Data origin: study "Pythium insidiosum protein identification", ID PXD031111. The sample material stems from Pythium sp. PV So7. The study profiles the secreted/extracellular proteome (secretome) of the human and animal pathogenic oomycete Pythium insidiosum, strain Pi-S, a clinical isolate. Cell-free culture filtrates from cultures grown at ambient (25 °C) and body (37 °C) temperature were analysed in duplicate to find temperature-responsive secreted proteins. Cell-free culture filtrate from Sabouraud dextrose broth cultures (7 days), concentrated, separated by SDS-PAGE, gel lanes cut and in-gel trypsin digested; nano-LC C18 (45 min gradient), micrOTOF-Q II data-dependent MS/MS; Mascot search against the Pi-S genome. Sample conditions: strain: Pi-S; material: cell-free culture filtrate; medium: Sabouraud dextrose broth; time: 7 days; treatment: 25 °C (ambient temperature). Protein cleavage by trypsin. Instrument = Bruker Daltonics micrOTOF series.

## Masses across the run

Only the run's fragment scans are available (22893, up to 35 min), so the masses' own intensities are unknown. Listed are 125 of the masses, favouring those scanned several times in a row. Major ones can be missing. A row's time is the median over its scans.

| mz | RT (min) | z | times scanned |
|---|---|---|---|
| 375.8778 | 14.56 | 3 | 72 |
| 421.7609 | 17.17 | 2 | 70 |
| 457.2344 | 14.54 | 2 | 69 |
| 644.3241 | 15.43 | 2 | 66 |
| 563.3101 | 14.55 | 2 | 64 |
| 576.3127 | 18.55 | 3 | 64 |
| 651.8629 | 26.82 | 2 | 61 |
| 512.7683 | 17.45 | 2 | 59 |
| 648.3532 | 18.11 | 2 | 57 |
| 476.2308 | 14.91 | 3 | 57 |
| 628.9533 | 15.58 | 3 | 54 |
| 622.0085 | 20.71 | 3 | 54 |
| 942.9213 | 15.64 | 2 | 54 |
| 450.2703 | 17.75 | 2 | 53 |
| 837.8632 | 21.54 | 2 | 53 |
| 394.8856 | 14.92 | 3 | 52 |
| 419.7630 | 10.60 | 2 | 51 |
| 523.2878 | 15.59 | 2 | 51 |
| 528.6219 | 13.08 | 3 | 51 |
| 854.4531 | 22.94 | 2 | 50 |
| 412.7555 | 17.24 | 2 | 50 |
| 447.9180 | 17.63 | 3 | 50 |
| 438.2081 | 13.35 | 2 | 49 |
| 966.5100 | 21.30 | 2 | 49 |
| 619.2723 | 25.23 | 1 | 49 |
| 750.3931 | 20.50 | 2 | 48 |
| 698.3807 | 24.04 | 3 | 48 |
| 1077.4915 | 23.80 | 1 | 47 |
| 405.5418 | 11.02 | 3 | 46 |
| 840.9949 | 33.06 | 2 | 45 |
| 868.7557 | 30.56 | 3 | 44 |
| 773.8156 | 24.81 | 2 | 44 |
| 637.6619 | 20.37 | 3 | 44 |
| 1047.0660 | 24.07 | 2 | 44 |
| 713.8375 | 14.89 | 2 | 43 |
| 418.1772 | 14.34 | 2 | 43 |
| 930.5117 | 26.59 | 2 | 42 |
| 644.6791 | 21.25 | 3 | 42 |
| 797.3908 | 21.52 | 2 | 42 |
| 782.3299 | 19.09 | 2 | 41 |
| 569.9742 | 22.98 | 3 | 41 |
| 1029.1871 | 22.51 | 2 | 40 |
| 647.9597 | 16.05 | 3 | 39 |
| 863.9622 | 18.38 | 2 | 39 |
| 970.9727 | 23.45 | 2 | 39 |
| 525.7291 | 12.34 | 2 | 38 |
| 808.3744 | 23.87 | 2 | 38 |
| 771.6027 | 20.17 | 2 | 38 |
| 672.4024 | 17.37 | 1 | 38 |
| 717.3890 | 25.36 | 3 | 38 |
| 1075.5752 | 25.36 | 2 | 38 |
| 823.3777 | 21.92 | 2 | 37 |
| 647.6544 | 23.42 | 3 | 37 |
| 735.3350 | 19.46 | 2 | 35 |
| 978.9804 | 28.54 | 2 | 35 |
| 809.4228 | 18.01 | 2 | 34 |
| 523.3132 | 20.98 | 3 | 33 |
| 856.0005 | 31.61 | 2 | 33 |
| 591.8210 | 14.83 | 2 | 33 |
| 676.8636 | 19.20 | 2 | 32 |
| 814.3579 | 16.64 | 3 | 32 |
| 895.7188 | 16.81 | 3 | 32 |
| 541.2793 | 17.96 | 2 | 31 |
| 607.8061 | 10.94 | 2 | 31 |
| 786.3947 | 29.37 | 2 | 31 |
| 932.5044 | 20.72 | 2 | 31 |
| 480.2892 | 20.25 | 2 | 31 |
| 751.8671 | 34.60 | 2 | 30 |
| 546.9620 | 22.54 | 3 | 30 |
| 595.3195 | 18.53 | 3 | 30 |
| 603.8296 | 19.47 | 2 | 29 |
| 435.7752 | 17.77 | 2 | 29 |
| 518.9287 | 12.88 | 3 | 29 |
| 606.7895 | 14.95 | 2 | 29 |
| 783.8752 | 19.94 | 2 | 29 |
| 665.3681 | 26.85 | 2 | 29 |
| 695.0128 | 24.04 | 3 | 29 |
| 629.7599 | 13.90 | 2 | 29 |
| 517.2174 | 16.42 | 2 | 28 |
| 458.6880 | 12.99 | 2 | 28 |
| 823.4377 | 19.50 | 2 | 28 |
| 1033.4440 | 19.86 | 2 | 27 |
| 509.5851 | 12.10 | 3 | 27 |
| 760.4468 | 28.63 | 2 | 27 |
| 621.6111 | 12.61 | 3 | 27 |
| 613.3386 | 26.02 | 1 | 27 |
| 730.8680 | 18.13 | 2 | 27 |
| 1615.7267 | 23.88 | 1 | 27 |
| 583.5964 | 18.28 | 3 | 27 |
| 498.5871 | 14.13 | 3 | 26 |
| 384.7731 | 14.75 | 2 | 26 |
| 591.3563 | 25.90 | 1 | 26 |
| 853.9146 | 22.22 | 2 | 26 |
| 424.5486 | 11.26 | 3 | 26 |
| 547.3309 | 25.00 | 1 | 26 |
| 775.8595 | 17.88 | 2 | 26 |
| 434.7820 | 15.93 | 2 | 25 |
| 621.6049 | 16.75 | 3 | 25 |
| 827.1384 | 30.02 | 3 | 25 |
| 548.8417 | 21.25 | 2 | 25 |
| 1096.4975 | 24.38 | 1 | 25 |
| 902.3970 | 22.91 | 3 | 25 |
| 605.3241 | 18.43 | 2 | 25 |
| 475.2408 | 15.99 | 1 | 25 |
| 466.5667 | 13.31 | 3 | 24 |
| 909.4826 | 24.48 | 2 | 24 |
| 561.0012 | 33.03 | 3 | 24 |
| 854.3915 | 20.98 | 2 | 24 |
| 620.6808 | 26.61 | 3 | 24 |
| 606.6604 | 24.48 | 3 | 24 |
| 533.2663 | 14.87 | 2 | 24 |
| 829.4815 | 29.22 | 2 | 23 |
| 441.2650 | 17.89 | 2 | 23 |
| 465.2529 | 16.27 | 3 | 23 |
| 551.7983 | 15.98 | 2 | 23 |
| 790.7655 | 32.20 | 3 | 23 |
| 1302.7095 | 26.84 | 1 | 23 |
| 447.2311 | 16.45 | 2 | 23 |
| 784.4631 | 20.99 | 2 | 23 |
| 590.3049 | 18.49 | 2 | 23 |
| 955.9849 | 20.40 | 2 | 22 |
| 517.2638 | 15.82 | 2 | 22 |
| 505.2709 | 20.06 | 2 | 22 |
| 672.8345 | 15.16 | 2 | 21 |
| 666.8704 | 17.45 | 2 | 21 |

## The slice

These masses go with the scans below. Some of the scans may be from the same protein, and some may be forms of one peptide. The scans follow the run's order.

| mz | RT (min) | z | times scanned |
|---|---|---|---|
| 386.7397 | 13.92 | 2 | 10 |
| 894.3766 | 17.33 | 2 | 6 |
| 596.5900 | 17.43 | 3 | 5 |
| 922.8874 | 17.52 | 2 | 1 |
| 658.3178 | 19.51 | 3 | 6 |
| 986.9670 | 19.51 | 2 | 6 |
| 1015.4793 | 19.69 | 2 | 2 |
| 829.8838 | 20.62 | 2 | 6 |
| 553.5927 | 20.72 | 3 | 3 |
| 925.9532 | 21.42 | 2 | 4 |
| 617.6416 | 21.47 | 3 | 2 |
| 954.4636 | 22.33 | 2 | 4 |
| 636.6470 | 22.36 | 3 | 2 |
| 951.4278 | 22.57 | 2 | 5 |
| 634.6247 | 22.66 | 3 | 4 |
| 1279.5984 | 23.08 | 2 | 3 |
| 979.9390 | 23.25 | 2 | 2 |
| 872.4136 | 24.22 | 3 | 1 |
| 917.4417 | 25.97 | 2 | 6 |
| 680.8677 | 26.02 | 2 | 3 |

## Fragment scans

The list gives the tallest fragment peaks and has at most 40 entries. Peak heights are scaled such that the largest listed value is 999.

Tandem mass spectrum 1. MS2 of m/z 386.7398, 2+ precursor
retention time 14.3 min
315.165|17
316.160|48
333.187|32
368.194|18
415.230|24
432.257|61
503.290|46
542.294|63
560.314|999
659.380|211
Assigned peaks:
  333.187 y3+ +SAR
  432.257 y4+ +V
  503.290 y5+ +A
  560.314 y6+ +G
  659.380 y7+ +V
  316.160 y3-NH3+
  415.230 y4-NH3+
  315.165 internal GAVS
Putative peptide: LVGAVSAR
Probability correct: 99%
From: Apple domain-containing protein (P43SY_011632, A0AAD5L558, Pythium insidiosum)

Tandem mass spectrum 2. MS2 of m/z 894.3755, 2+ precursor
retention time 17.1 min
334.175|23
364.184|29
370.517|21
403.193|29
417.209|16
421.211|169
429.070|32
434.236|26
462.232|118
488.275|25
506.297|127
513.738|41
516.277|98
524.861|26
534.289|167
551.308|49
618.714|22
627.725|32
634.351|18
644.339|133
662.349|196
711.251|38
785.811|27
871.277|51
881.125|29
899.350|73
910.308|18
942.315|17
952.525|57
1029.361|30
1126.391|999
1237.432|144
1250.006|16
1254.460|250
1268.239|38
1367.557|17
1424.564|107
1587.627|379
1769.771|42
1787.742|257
Assigned peaks:
  711.251 y5+
  871.277 y6+ +C[Carbamidomethyl]
  942.315 y7+ +A
  1029.361 y8+ +S
  1126.391 y9+ +P
  1254.460 y10+ +Q
  627.725 y10++
  1367.557 y11+ +I
  1424.564 y12+ +G
  1587.627 y13+ +Y
  364.184 b3+ +TVY
  421.211 b4+ +G
  534.289 b5+ +I
  662.349 b6+ +Q
  1237.432 y10-NH3+
  618.714 y10-H2O++
  785.811 y13-NH3++
  403.193 b4-H2O+
  516.277 b5-H2O+
  644.339 b6-H2O+
  506.297 a5+
  1787.742 precursor+
  334.175 internal YGI
Putative peptide: TVYGIQPSAC[Carbamidomethyl]C[Carbamidomethyl]DEC[Carbamidomethyl]K
Probability correct: 99%
From: Apple domain-containing protein (P43SY_011632, A0AAD5L558, Pythium insidiosum)

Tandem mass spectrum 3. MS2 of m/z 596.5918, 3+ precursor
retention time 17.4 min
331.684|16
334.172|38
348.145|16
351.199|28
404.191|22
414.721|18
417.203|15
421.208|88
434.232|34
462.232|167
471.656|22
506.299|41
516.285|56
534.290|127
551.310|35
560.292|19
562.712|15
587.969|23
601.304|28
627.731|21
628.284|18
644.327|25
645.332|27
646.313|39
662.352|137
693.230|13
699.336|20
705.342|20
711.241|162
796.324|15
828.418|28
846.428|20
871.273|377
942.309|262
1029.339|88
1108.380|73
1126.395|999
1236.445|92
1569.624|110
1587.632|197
Same neutral mass as scan 2, at another charge and at about the same time. Recurring here: scan 2's b6+, y5+, y6+, y7+, y8+, y9+, y10++ and y13+.
Assigned peaks:
  711.241 y5+
  871.273 y6+ +C[Carbamidomethyl]
  942.309 y7+ +A
  471.656 y7++
  1029.339 y8+ +S
  1126.395 y9+ +P
  627.731 y10++ +Q
  1587.632 y13+ +YGI
  421.208 b4+
  534.290 b5+ +I
  662.352 b6+ +Q
  846.428 b8+ +PS
  693.230 y5-H2O+
  1108.380 y9-H2O+
  1236.445 y10-H2O+
  1569.624 y13-H2O+
  516.285 b5-H2O+
  645.332 b6-NH3+
  828.418 b8-H2O+
  506.299 a5+
  462.232 internal YGIQ
Putative peptide: TVYGIQPSAC[Carbamidomethyl]C[Carbamidomethyl]DEC[Carbamidomethyl]K
Probability correct: 99%
From: Apple domain-containing protein (P43SY_011632, A0AAD5L558, Pythium insidiosum)

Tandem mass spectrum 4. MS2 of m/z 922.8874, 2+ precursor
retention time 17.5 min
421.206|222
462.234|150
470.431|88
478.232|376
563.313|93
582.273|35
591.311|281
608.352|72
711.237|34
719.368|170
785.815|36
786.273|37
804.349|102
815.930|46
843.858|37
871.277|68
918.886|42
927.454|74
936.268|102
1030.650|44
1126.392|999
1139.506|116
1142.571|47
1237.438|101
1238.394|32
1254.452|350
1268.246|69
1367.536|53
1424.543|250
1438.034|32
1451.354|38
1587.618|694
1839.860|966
Against scan 3, this peptide measures about 57.01 Da heavier. Recurring here: scan 3's y5+, y6+, y9+ and y13+. Moved by the same mass: that scan's b5+ to 591.311, b6+ to 719.368.
Assigned peaks:
  711.237 y5+
  871.277 y6+ +C[Carbamidomethyl]
  1126.392 y9+ +PSA
  1254.452 y10+ +Q
  1367.536 y11+ +I
  1424.543 y12+ +G
  1587.618 y13+ +Y
  421.206 b3+ +[Carbamidomethyl]-TVY
  478.232 b4+ +G
  591.311 b5+ +I
  719.368 b6+ +Q
  1237.438 y10-NH3+
  563.313 a5+
  462.234 internal YGIQ
Putative peptide: [Carbamidomethyl]-TVYGIQPSAC[Carbamidomethyl]C[Carbamidomethyl]DEC[Carbamidomethyl]K
Probability correct: 75%
From: Apple domain-containing protein (P43SY_011632, A0AAD5L558, Pythium insidiosum), if the peptide is right

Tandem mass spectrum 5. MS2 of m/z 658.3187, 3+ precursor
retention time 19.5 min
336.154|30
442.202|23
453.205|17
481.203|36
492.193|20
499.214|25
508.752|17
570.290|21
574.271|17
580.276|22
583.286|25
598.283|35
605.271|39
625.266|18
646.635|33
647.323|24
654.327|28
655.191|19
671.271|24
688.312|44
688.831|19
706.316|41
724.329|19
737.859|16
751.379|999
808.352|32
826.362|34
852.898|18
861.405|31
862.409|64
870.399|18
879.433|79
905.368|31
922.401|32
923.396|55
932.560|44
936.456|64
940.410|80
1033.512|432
Assigned peaks:
  583.286 y4+
  654.327 y5+ +A
  751.379 y6+ +P
  879.433 y7+ +Q
  936.456 y8+ +G
  1033.512 y9+ +P
  574.271 y10++ +N
  688.312 y12++ +NN
  737.859 y13++ +V
  336.154 b3+ +AYT
  499.214 b4+ +Y
  598.283 b5+ +V
  826.362 b7+ +NN
  940.410 b8+ +N
  862.409 y7-NH3+
  508.752 y9-NH3++
  861.405 y15-NH3++
  481.203 b4-H2O+
  580.276 b5-H2O+
  808.352 b7-H2O+
  922.401 b8-H2O+
  923.396 b8-NH3+
  570.290 a5+
  442.202 internal VNNN
  605.271 internal PAC[Carbamidomethyl]YL
Putative peptide: AYTYVNNNPGQPAC[Carbamidomethyl]YLK
Probability correct: 99%
From: Apple domain-containing protein (P43SY_011632, A0AAD5L558, Pythium insidiosum)

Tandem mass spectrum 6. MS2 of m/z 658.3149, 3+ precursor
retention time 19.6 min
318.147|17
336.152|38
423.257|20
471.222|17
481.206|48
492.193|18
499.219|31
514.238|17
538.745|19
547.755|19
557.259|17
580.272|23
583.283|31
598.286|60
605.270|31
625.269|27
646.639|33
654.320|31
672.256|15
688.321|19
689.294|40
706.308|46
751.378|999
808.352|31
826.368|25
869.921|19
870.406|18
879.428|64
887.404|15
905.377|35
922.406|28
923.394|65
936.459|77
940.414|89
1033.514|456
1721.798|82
The same precursor as scan 5 and at about the same time. Recurring here: that scan's b8+, y4+, y5+, y6+, y7+, y8+, y9+ and y12++.
Assigned peaks:
  423.257 y3+ +YLK
  583.283 y4+ +C[Carbamidomethyl]
  654.320 y5+ +A
  751.378 y6+ +P
  879.428 y7+ +Q
  936.459 y8+ +G
  1033.514 y9+ +P
  688.321 y12++ +NNN
  869.921 y15++ +TYV
  336.152 b3+ +AYT
  499.219 b4+ +Y
  598.286 b5+ +V
  826.368 b7+ +NN
  940.414 b8+ +N
  1721.798 y15-NH3+
  318.147 b3-H2O+
  481.206 b4-H2O+
  580.272 b5-H2O+
  808.352 b7-H2O+
  922.406 b8-H2O+
  923.394 b8-NH3+
  471.222 a4+
  605.270 internal PAC[Carbamidomethyl]YL
Putative peptide: AYTYVNNNPGQPAC[Carbamidomethyl]YLK
Probability correct: 99%
From: Apple domain-containing protein (P43SY_011632, A0AAD5L558, Pythium insidiosum)

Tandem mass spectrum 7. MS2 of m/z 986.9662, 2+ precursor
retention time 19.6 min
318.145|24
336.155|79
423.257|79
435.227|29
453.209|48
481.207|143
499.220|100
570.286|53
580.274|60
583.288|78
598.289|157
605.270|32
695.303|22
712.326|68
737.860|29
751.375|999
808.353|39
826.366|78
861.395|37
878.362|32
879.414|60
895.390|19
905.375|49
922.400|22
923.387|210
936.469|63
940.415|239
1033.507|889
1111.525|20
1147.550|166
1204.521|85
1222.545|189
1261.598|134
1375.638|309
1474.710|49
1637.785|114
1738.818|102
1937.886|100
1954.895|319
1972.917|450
The same neutral mass as scan 6, at another charge and at about the same time. Recurring here: scan 6's b5+, b7+, b8+, y3+, y4+, y6+, y8+ and y9+.
Assigned peaks:
  423.257 y3+ +YLK
  583.288 y4+ +C[Carbamidomethyl]
  751.375 y6+ +PA
  936.469 y8+ +GQ
  1033.507 y9+ +P
  1147.550 y10+ +N
  1261.598 y11+ +N
  1375.638 y12+ +N
  1474.710 y13+ +V
  737.860 y13++
  1637.785 y14+ +Y
  1738.818 y15+ +T
  336.155 b3+ +AYT
  499.220 b4+ +Y
  598.289 b5+ +V
  712.326 b6+ +N
  826.366 b7+ +N
  940.415 b8+ +N
  1222.545 b11+ +PGQ
  861.395 y15-NH3++
  318.145 b3-H2O+
  481.207 b4-H2O+
  580.274 b5-H2O+
  695.303 b6-NH3+
  808.353 b7-H2O+
  922.400 b8-H2O+
  923.387 b8-NH3+
  1204.521 b11-H2O+
  1972.917 precursor+
  605.270 internal PAC[Carbamidomethyl]YL
Putative peptide: AYTYVNNNPGQPAC[Carbamidomethyl]YLK
Probability correct: 99%
From: Apple domain-containing protein (P43SY_011632, A0AAD5L558, Pythium insidiosum)

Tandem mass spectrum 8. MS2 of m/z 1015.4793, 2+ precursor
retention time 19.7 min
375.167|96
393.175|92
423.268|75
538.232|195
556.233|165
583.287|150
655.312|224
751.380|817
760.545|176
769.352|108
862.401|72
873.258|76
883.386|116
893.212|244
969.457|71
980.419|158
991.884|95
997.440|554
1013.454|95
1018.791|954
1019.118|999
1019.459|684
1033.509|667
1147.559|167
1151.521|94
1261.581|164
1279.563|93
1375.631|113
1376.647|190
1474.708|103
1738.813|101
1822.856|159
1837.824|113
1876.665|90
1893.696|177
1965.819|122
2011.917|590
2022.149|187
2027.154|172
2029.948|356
Relative to scan 5, the neutral mass is about 57.01 Da heavier. The peaks in common include that scan's y4+, y6+ and y9+. Shifted by that mass: scan 5's b4+ to 556.233, b7+ to 883.386, b8+ to 997.440.
Assigned peaks:
  423.268 y3+ +YLK
  583.287 y4+ +C[Carbamidomethyl]
  751.380 y6+ +PA
  1033.509 y9+ +PGQ
  1147.559 y10+ +N
  1261.581 y11+ +N
  1375.631 y12+ +N
  1474.708 y13+ +V
  1738.813 y15+ +TY
  393.175 b3+ +[Carbamidomethyl]-AYT
  556.233 b4+ +Y
  655.312 b5+ +V
  769.352 b6+ +N
  883.386 b7+ +N
  997.440 b8+ +N
  1151.521 b10+ +PG
  1279.563 b11+ +Q
  1376.647 b12+ +P
  862.401 y7-NH3+
  375.167 b3-H2O+
  538.232 b4-H2O+
  980.419 b8-NH3+
  2029.948 precursor+
Putative peptide: [Carbamidomethyl]-AYTYVNNNPGQPAC[Carbamidomethyl]YLK
Probability correct: 70%
From: Apple domain-containing protein (P43SY_011632, A0AAD5L558, Pythium insidiosum), if the peptide is right

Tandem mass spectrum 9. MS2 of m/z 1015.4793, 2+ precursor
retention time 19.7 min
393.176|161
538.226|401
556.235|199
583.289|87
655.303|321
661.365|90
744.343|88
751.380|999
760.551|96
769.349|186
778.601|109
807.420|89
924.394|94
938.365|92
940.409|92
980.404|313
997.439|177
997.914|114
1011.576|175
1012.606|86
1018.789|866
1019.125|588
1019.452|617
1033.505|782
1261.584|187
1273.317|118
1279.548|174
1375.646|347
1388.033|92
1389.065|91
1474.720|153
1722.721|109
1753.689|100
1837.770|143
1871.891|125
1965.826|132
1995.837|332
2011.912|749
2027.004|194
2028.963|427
Assigned peaks:
  583.289 y4+
  751.380 y6+ +PA
  1033.505 y9+ +PGQ
  1261.584 y11+ +NN
  1375.646 y12+ +N
  1474.720 y13+ +V
  393.176 b3+ +[Carbamidomethyl]-AYT
  556.235 b4+ +Y
  655.303 b5+ +V
  769.349 b6+ +N
  997.439 b8+ +NN
  1279.548 b11+ +PGQ
  538.226 b4-H2O+
  980.404 b8-NH3+
Putative peptide: [Carbamidomethyl]-AYTYVNNNPGQPAC[Carbamidomethyl]YLK
Probability correct: 40%
From: Apple domain-containing protein (P43SY_011632, A0AAD5L558, Pythium insidiosum), if the peptide is right

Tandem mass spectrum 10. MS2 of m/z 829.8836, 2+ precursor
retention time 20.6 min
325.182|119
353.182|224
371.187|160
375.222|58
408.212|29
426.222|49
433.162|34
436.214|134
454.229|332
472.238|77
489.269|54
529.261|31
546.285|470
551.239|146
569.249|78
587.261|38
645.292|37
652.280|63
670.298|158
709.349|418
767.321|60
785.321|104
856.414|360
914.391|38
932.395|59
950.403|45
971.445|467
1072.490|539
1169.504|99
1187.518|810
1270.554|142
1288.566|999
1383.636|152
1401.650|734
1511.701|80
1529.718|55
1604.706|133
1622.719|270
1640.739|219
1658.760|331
Assigned peaks:
  375.222 y3+ +DIK
  489.269 y4+ +N
  546.285 y5+ +G
  709.349 y6+ +Y
  856.414 y7+ +F
  971.445 y8+ +D
  1072.490 y9+ +T
  1187.518 y10+ +D
  1288.566 y11+ +T
  1401.650 y12+ +L
  1529.718 y13+ +Q
  371.187 b3+ +EQL
  472.238 b4+ +T
  587.261 b5+ +D
  950.403 b8+ +TDF
  529.261 y5-NH3+
  1169.504 y10-H2O+
  1270.554 y11-H2O+
  1383.636 y12-H2O+
  1511.701 y13-H2O+
  353.182 b3-H2O+
  454.229 b4-H2O+
  569.249 b5-H2O+
  670.298 b6-H2O+
  785.321 b7-H2O+
  932.395 b8-H2O+
Putative peptide: EQLTDTDFYGNDIK
Probability correct: 99%
From: Apple domain-containing protein (P43SY_011632, A0AAD5L558, Pythium insidiosum)

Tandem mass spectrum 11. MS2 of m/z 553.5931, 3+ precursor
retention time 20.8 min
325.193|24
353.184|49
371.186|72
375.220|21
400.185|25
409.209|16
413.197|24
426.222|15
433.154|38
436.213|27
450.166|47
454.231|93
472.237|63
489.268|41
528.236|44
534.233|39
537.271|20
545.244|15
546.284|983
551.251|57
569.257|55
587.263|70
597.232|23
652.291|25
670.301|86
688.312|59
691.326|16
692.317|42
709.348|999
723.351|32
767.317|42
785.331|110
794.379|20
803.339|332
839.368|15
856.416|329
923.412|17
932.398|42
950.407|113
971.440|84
The same neutral mass as scan 10, in a different charge state and at about the same time. Recurring here: that scan's b5+, b8+, y3+, y4+, y5+, y6+, y7+ and y8+.
Assigned peaks:
  375.220 y3+ +DIK
  489.268 y4+ +N
  546.284 y5+ +G
  709.348 y6+ +Y
  856.416 y7+ +F
  971.440 y8+ +D
  371.186 b3+ +EQL
  472.237 b4+ +T
  587.263 b5+ +D
  688.312 b6+ +T
  803.339 b7+ +D
  950.407 b8+ +F
  692.317 y6-NH3+
  528.236 y9-NH3++
  353.184 b3-H2O+
  454.231 b4-H2O+
  569.257 b5-H2O+
  670.301 b6-H2O+
  785.331 b7-H2O+
  932.398 b8-H2O+
  433.154 internal TDTD
Putative peptide: EQLTDTDFYGNDIK
Probability correct: 99%
From: Apple domain-containing protein (P43SY_011632, A0AAD5L558, Pythium insidiosum)

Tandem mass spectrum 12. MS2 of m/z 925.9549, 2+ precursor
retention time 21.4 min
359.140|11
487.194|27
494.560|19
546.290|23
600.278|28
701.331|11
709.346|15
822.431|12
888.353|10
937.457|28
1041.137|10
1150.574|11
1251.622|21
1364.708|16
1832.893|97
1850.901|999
Assigned peaks:
  546.290 y5+
  709.346 y6+ +Y
  822.431 y7+ +L
  937.457 y8+ +D
  1150.574 y10+ +NV
  1251.622 y11+ +T
  1364.708 y12+ +L
  359.140 b3+ +C[Carbamidomethyl]PT
  487.194 b4+ +Q
  600.278 b5+ +L
  701.331 b6+ +T
  1850.901 precursor+
Putative peptide: C[Carbamidomethyl]PTQLTNVDLYGNDIK
Probability correct: 99%
From: Apple domain-containing protein (P43SY_011632, A0AAD5L558, Pythium insidiosum)

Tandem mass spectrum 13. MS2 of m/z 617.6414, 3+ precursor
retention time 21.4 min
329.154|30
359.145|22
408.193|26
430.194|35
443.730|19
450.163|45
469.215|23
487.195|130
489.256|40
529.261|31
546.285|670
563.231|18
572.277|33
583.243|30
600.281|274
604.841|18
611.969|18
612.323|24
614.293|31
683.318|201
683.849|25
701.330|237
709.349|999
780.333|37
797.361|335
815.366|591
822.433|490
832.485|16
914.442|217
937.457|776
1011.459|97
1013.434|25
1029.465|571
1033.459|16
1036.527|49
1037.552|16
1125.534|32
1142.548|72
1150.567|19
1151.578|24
Same neutral mass as scan 12, in a different charge state and at about the same time. The peaks in common include scan 12's b4+, b5+, b6+, y5+, y6+, y7+, y8+ and y10+.
Assigned peaks:
  546.285 y5+
  709.349 y6+ +Y
  822.433 y7+ +L
  937.457 y8+ +D
  1036.527 y9+ +V
  1150.567 y10+ +N
  359.145 b3+ +C[Carbamidomethyl]PT
  487.195 b4+ +Q
  600.281 b5+ +L
  701.330 b6+ +T
  815.366 b7+ +N
  914.442 b8+ +V
  1029.465 b9+ +D
  1142.548 b10+ +L
  529.261 y5-NH3+
  583.243 b5-NH3+
  683.318 b6-H2O+
  797.361 b7-H2O+
  1011.459 b9-H2O+
  1125.534 b10-NH3+
  611.969 precursor-NH3+++
  430.194 internal TNVD
  450.163 internal YGND
  1151.578 y10+ isotope
Putative peptide: C[Carbamidomethyl]PTQLTNVDLYGNDIK
Probability correct: 95%
From: Apple domain-containing protein (P43SY_011632, A0AAD5L558, Pythium insidiosum)

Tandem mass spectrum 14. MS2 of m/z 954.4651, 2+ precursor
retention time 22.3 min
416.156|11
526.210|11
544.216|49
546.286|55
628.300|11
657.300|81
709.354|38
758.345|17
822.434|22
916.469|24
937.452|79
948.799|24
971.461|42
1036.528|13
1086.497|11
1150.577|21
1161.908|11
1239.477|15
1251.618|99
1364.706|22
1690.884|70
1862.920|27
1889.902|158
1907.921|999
Against scan 13, the neutral mass is about 57.01 Da heavier. Shared peaks include scan 13's y5+, y6+, y7+, y8+, y9+ and y10+. Moved by the same mass: scan 13's b3+ to 416.156, b4+ to 544.216, b5+ to 657.300, b6+ to 758.345, b8+ to 971.461.
Assigned peaks:
  546.286 y5+
  709.354 y6+ +Y
  822.434 y7+ +L
  937.452 y8+ +D
  1036.528 y9+ +V
  1150.577 y10+ +N
  1251.618 y11+ +T
  1364.706 y12+ +L
  1690.884 y15+ +PTQ
  416.156 b3+ +[Carbamidomethyl]-C[Carbamidomethyl]PT
  544.216 b4+ +Q
  657.300 b5+ +L
  758.345 b6+ +T
  971.461 b8+ +NV
  1086.497 b9+ +D
  526.210 b4-H2O+
  1907.921 precursor+
Putative peptide: [Carbamidomethyl]-C[Carbamidomethyl]PTQLTNVDLYGNDIK
Probability correct: 90%
From: Apple domain-containing protein (P43SY_011632, A0AAD5L558, Pythium insidiosum)

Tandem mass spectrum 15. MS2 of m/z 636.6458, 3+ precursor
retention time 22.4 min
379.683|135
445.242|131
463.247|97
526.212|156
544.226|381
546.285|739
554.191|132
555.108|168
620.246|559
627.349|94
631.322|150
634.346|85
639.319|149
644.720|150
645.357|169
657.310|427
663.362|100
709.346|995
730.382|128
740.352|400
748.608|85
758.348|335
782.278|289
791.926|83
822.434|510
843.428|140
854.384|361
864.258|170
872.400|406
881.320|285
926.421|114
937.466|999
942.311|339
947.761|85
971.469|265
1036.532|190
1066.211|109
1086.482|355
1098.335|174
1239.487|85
The same neutral mass as scan 14, in a different charge state and at about the same time. Shared peaks include scan 14's b6+, b8+, b9+, y5+, y6+, y7+, y8+ and y9+.
Assigned peaks:
  546.285 y5+
  709.346 y6+ +Y
  822.434 y7+ +L
  937.466 y8+ +D
  1036.532 y9+ +V
  544.226 b4+
  657.310 b5+ +L
  758.348 b6+ +T
  872.400 b7+ +N
  971.469 b8+ +V
  1086.482 b9+ +D
  526.212 b4-H2O+
  740.352 b6-H2O+
  854.384 b7-H2O+
Putative peptide: [Carbamidomethyl]-C[Carbamidomethyl]PTQLTNVDLYGNDIK
Probability correct: 65%
From: Apple domain-containing protein (P43SY_011632, A0AAD5L558, Pythium insidiosum), if the peptide is right

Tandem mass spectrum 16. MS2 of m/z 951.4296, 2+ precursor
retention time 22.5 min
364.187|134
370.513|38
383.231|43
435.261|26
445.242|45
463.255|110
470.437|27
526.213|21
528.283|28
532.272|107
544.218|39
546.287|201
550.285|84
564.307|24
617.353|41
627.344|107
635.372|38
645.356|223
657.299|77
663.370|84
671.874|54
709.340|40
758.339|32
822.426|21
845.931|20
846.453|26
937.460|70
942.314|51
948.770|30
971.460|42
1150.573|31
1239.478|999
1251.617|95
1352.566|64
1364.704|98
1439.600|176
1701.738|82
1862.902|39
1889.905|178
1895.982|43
Assigned peaks:
  942.314 y7+
  1239.478 y10+ +PSL
  1352.566 y11+ +L
  1439.600 y12+ +S
  1701.738 y14+ +YV
  364.187 b3+ +TVY
  463.255 b4+ +V
  550.285 b5+ +S
  663.370 b6+ +L
  445.242 b4-H2O+
  532.272 b5-H2O+
  645.356 b6-H2O+
  435.261 a4+
  635.372 a6+
Putative peptide: TVYVSLPSLC[Carbamidomethyl]C[Carbamidomethyl]DEC[Carbamidomethyl]AK
Probability correct: 90%
From: Apple domain-containing protein (P43SY_011632, A0AAD5L558, Pythium insidiosum)

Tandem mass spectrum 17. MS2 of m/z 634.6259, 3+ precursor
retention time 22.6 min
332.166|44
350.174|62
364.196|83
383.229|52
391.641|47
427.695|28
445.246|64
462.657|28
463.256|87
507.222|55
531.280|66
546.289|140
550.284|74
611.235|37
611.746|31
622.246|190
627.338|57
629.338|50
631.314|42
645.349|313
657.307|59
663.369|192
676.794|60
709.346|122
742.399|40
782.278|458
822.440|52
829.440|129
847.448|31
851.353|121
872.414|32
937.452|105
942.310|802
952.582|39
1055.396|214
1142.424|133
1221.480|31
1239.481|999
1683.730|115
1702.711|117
Same neutral mass as scan 16, in a different charge state and at about the same time. The peaks in common include scan 16's b4+, b5+, b6+, y7+ and y10+.
Assigned peaks:
  507.222 y4+
  622.246 y5+ +D
  782.278 y6+ +C[Carbamidomethyl]
  391.641 y6++
  942.310 y7+ +C[Carbamidomethyl]
  1055.396 y8+ +L
  1142.424 y9+ +S
  1239.481 y10+ +P
  676.794 y11++ +L
  851.353 y14++ +YVS
  463.256 b4+
  550.284 b5+ +S
  663.369 b6+ +L
  847.448 b8+ +PS
  462.657 y7-H2O++
  1221.480 y10-H2O+
  611.235 y10-H2O++
  1683.730 y14-H2O+
  445.246 b4-H2O+
  645.349 b6-H2O+
  742.399 b7-H2O+
  829.440 b8-H2O+
Putative peptide: TVYVSLPSLC[Carbamidomethyl]C[Carbamidomethyl]DEC[Carbamidomethyl]AK
Probability correct: 99%
From: Apple domain-containing protein (P43SY_011632, A0AAD5L558, Pythium insidiosum)

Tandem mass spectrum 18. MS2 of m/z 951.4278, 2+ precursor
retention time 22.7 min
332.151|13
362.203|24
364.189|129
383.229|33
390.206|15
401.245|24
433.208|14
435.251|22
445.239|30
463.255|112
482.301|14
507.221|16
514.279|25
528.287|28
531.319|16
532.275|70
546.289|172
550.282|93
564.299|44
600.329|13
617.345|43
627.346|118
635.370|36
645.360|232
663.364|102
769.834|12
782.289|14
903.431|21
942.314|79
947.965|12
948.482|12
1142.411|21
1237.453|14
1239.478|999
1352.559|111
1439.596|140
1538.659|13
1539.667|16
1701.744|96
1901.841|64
Same precursor as scan 16 and at about the same time. Recurring here: scan 16's b4+, b5+, b6+, y7+, y10+, y11+, y12+ and y14+.
Assigned peaks:
  507.221 y4+
  782.289 y6+ +C[Carbamidomethyl]D
  942.314 y7+ +C[Carbamidomethyl]
  1142.411 y9+ +SL
  1239.478 y10+ +P
  1352.559 y11+ +L
  1439.596 y12+ +S
  1538.659 y13+ +V
  769.834 y13++
  1701.744 y14+ +Y
  364.189 b3+ +TVY
  463.255 b4+ +V
  550.282 b5+ +S
  663.364 b6+ +L
  445.239 b4-H2O+
  532.275 b5-H2O+
  645.360 b6-H2O+
  635.370 a6+
  1901.841 precursor+
  1539.667 y13+ isotope
Putative peptide: TVYVSLPSLC[Carbamidomethyl]C[Carbamidomethyl]DEC[Carbamidomethyl]AK
Probability correct: 99%
From: Apple domain-containing protein (P43SY_011632, A0AAD5L558, Pythium insidiosum)

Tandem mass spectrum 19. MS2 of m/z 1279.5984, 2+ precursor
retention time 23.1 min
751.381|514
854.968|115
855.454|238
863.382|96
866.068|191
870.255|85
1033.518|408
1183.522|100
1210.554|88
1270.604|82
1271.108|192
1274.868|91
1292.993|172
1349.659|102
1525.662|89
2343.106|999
Assigned peaks:
  751.381 y6+
  1033.518 y9+ +PGQ
  2343.106 y21+
  863.382 b8+
  1210.554 b11+ +TFV
  1525.662 b14+ +NSN
  1270.604 precursor-H2O++
  1271.108 precursor-H2O++ isotope
Putative peptide: NTPGC[Carbamidomethyl]VAYTFVNSNPGQPAC[Carbamidomethyl]YLK
Probability correct: 60%
From: Apple domain-containing protein (P43SY_011632, A0AAD5L558, Pythium insidiosum), if the peptide is right

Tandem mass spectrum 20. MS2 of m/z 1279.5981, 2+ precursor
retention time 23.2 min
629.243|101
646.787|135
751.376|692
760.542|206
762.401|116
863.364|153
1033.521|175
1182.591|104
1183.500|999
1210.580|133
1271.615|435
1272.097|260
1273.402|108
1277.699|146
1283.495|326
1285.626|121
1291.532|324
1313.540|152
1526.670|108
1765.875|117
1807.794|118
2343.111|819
Assigned peaks:
  751.376 y6+
  1033.521 y9+ +PGQ
  2343.111 y21+
  863.364 b8+
  1210.580 b11+ +TFV
  1807.794 b17+
Putative peptide: NTPGC[Carbamidomethyl]VAYTFVNSNPGQPAC[Carbamidomethyl]YLK
Probability correct: 60%
From: Apple domain-containing protein (P43SY_011632, A0AAD5L558, Pythium insidiosum), if the peptide is right

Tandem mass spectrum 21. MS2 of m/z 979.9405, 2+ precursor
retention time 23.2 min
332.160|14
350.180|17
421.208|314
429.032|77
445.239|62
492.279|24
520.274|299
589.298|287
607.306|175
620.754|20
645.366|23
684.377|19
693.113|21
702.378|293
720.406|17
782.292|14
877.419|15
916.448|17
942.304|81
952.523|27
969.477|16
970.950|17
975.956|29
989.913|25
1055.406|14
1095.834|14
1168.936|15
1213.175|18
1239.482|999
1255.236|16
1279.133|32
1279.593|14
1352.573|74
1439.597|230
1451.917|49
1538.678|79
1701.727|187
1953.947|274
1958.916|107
Relative to scan 17, this peptide measures about 57.01 Da heavier. Recurring here: scan 17's y6+, y7+, y8+ and y10+. Shifted by that mass: scan 17's b4+ to 520.274, b5+ to 607.306.
Assigned peaks:
  782.292 y6+
  942.304 y7+ +C[Carbamidomethyl]
  1055.406 y8+ +L
  1239.482 y10+ +PS
  1352.573 y11+ +L
  1439.597 y12+ +S
  1538.678 y13+ +V
  1701.727 y14+ +Y
  421.208 b3+ +[Carbamidomethyl]-TVY
  520.274 b4+ +V
  607.306 b5+ +S
  720.406 b6+ +L
  589.298 b5-H2O+
  702.378 b6-H2O+
  492.279 a4+
  970.950 precursor-H2O++
Putative peptide: [Carbamidomethyl]-TVYVSLPSLC[Carbamidomethyl]C[Carbamidomethyl]DEC[Carbamidomethyl]AK
Probability correct: 70%
From: Apple domain-containing protein (P43SY_011632, A0AAD5L558, Pythium insidiosum), if the peptide is right

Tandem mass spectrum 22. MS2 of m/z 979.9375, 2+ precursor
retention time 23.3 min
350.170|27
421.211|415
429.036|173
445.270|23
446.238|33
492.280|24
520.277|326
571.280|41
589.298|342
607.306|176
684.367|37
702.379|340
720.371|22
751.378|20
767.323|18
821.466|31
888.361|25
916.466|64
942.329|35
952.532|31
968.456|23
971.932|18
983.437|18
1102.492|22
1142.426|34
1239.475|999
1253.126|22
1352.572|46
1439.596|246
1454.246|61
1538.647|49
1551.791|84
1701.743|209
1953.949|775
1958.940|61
Assigned peaks:
  942.329 y7+
  1142.426 y9+ +SL
  1239.475 y10+ +P
  1352.572 y11+ +L
  1439.596 y12+ +S
  1538.647 y13+ +V
  1701.743 y14+ +Y
  421.211 b3+ +[Carbamidomethyl]-TVY
  520.277 b4+ +V
  607.306 b5+ +S
  589.298 b5-H2O+
  702.379 b6-H2O+
  492.280 a4+
  350.170 internal YVS
Putative peptide: [Carbamidomethyl]-TVYVSLPSLC[Carbamidomethyl]C[Carbamidomethyl]DEC[Carbamidomethyl]AK
Probability correct: 40%
From: Apple domain-containing protein (P43SY_011632, A0AAD5L558, Pythium insidiosum), if the peptide is right

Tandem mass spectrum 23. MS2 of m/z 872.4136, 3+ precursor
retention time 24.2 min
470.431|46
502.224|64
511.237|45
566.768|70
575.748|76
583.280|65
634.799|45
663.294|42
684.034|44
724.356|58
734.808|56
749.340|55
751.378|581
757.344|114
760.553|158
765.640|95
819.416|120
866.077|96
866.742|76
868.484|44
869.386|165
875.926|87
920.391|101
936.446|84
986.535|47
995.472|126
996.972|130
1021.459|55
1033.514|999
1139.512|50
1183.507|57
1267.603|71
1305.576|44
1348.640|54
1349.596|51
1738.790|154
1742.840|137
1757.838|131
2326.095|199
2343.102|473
Assigned peaks:
  583.280 y4+
  751.378 y6+ +PA
  936.446 y8+ +GQ
  1033.514 y9+ +P
  1348.640 y12+ +NSN
  724.356 y13++ +V
  2343.102 y21+
  757.344 b7+
  920.391 b8+ +Y
  1021.459 b9+ +T
  1267.603 b11+ +FV
  2326.095 y21-NH3+
  866.742 precursor-NH3+++
Putative peptide: [Carbamidomethyl]-NTPGC[Carbamidomethyl]VAYTFVNSNPGQPAC[Carbamidomethyl]YLK
Probability correct: 30%
From: Apple domain-containing protein (P43SY_011632, A0AAD5L558, Pythium insidiosum), if the peptide is right

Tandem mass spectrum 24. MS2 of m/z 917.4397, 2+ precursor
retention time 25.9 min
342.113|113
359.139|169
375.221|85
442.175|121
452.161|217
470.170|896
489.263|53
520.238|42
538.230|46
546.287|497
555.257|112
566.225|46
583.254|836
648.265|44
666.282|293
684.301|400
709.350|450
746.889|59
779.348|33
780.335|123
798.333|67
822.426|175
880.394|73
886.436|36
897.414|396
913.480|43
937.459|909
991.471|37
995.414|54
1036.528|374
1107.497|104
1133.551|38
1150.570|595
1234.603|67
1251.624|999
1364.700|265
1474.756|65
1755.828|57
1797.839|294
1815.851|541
Relative to scan 12, this peptide measures about 17.03 Da lighter. Recurring here: that scan's b3+, y5+, y6+, y7+, y8+, y10+, y11+ and y12+. Shifted by that mass: scan 12's b4+ to 470.170, b5+ to 583.254, b6+ to 684.301.
Assigned peaks:
  375.221 y3+ +DIK
  489.263 y4+ +N
  546.287 y5+ +G
  709.350 y6+ +Y
  822.426 y7+ +L
  937.459 y8+ +D
  1036.528 y9+ +V
  1150.570 y10+ +N
  1251.624 y11+ +T
  1364.700 y12+ +L
  359.139 b3+ +C[Carbamidomethyl]PT
  470.170 b4+ +Q[Ammonia-loss]
  583.254 b5+ +L
  684.301 b6+ +T
  897.414 b8+ +NV
  1133.551 y10-NH3+
  1234.603 y11-NH3+
  452.161 b4-H2O+
  566.225 b5-NH3+
  666.282 b6-H2O+
  780.335 b7-H2O+
  995.414 b9-NH3+
  442.175 a4+
  555.257 a5+
Putative peptide: C[Carbamidomethyl]PTQ[Ammonia-loss]LTNVDLYGNDIK
Probability correct: 75%
From: Apple domain-containing protein (P43SY_011632, A0AAD5L558, Pythium insidiosum), if the peptide is right

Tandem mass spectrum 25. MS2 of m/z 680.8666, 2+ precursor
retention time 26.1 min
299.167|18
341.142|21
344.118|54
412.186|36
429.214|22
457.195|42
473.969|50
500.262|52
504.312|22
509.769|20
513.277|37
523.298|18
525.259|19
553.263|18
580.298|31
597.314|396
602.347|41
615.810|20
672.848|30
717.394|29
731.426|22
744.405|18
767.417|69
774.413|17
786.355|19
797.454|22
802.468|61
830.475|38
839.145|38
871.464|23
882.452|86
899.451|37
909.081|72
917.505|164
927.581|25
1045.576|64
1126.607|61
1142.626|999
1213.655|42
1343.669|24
Assigned peaks:
  504.312 y4+
  802.468 y7+ +ALN
  917.505 y8+ +D
  1045.576 y9+ +Q
  1142.626 y10+ +P
  1213.655 y11+ +A
  341.142 internal PQD
Putative peptide: FAPQDALNFLPK
Probability correct: 85%
From: Methyltransferase type 11 domain-containing protein (P43SY_010979, A0AAD5QB09, Pythium insidiosum)

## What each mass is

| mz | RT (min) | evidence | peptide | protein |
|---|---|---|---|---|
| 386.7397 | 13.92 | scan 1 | LVGAVSAR | Apple domain-containing protein (A0AAD5L558) |
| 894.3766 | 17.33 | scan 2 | TVYGIQPSAC[Carbamidomethyl]C[Carbamidomethyl]DEC[Carbamidomethyl]K | Apple domain-containing protein (A0AAD5L558) |
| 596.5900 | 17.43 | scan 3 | TVYGIQPSAC[Carbamidomethyl]C[Carbamidomethyl]DEC[Carbamidomethyl]K | Apple domain-containing protein (A0AAD5L558) |
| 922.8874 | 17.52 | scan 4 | [Carbamidomethyl]-TVYGIQPSAC[Carbamidomethyl]C[Carbamidomethyl]DEC[Carbamidomethyl]K (uncertain) | Apple domain-containing protein (A0AAD5L558), if the peptide is right |
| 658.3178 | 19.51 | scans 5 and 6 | AYTYVNNNPGQPAC[Carbamidomethyl]YLK | Apple domain-containing protein (A0AAD5L558) |
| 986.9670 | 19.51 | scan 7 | AYTYVNNNPGQPAC[Carbamidomethyl]YLK | Apple domain-containing protein (A0AAD5L558) |
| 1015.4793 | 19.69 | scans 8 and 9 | [Carbamidomethyl]-AYTYVNNNPGQPAC[Carbamidomethyl]YLK (uncertain) | Apple domain-containing protein (A0AAD5L558), if the peptide is right |
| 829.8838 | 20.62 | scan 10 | EQLTDTDFYGNDIK | Apple domain-containing protein (A0AAD5L558) |
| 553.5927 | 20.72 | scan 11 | EQLTDTDFYGNDIK | Apple domain-containing protein (A0AAD5L558) |
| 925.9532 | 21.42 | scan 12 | C[Carbamidomethyl]PTQLTNVDLYGNDIK | Apple domain-containing protein (A0AAD5L558) |
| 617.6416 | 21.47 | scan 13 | C[Carbamidomethyl]PTQLTNVDLYGNDIK | Apple domain-containing protein (A0AAD5L558) |
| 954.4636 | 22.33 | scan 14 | [Carbamidomethyl]-C[Carbamidomethyl]PTQLTNVDLYGNDIK | Apple domain-containing protein (A0AAD5L558) |
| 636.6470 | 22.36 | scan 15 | [Carbamidomethyl]-C[Carbamidomethyl]PTQLTNVDLYGNDIK (uncertain) | Apple domain-containing protein (A0AAD5L558), if the peptide is right |
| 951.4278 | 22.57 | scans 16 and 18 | TVYVSLPSLC[Carbamidomethyl]C[Carbamidomethyl]DEC[Carbamidomethyl]AK | Apple domain-containing protein (A0AAD5L558) |
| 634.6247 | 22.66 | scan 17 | TVYVSLPSLC[Carbamidomethyl]C[Carbamidomethyl]DEC[Carbamidomethyl]AK | Apple domain-containing protein (A0AAD5L558) |
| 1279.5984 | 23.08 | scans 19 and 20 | NTPGC[Carbamidomethyl]VAYTFVNSNPGQPAC[Carbamidomethyl]YLK (uncertain) | Apple domain-containing protein (A0AAD5L558), if the peptide is right |
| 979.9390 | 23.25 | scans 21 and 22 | [Carbamidomethyl]-TVYVSLPSLC[Carbamidomethyl]C[Carbamidomethyl]DEC[Carbamidomethyl]AK (uncertain) | Apple domain-containing protein (A0AAD5L558), if the peptide is right |
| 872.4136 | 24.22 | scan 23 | [Carbamidomethyl]-NTPGC[Carbamidomethyl]VAYTFVNSNPGQPAC[Carbamidomethyl]YLK (only a guess) | Apple domain-containing protein (A0AAD5L558), if the peptide is right |
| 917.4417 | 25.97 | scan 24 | C[Carbamidomethyl]PTQ[Ammonia-loss]LTNVDLYGNDIK (uncertain) | Apple domain-containing protein (A0AAD5L558), if the peptide is right |
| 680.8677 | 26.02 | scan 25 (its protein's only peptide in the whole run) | FAPQDALNFLPK | Methyltransferase type 11 domain-containing protein (A0AAD5QB09) (rests on one peptide) |

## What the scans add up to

- Scans 1, 2, 3, 5, 6, 7, 10, 11, 12, 13, 14, 16, 17 and 18: 6 peptides of Apple domain-containing protein (P43SY_011632, A0AAD5L558, Pythium insidiosum). These scans cover residues 70-100, 204-233, 239-255 and 264-271 of its 273 residues. Scans 4, 8, 9, 15, 19, 20, 21, 22, 23 and 24 may belong here too.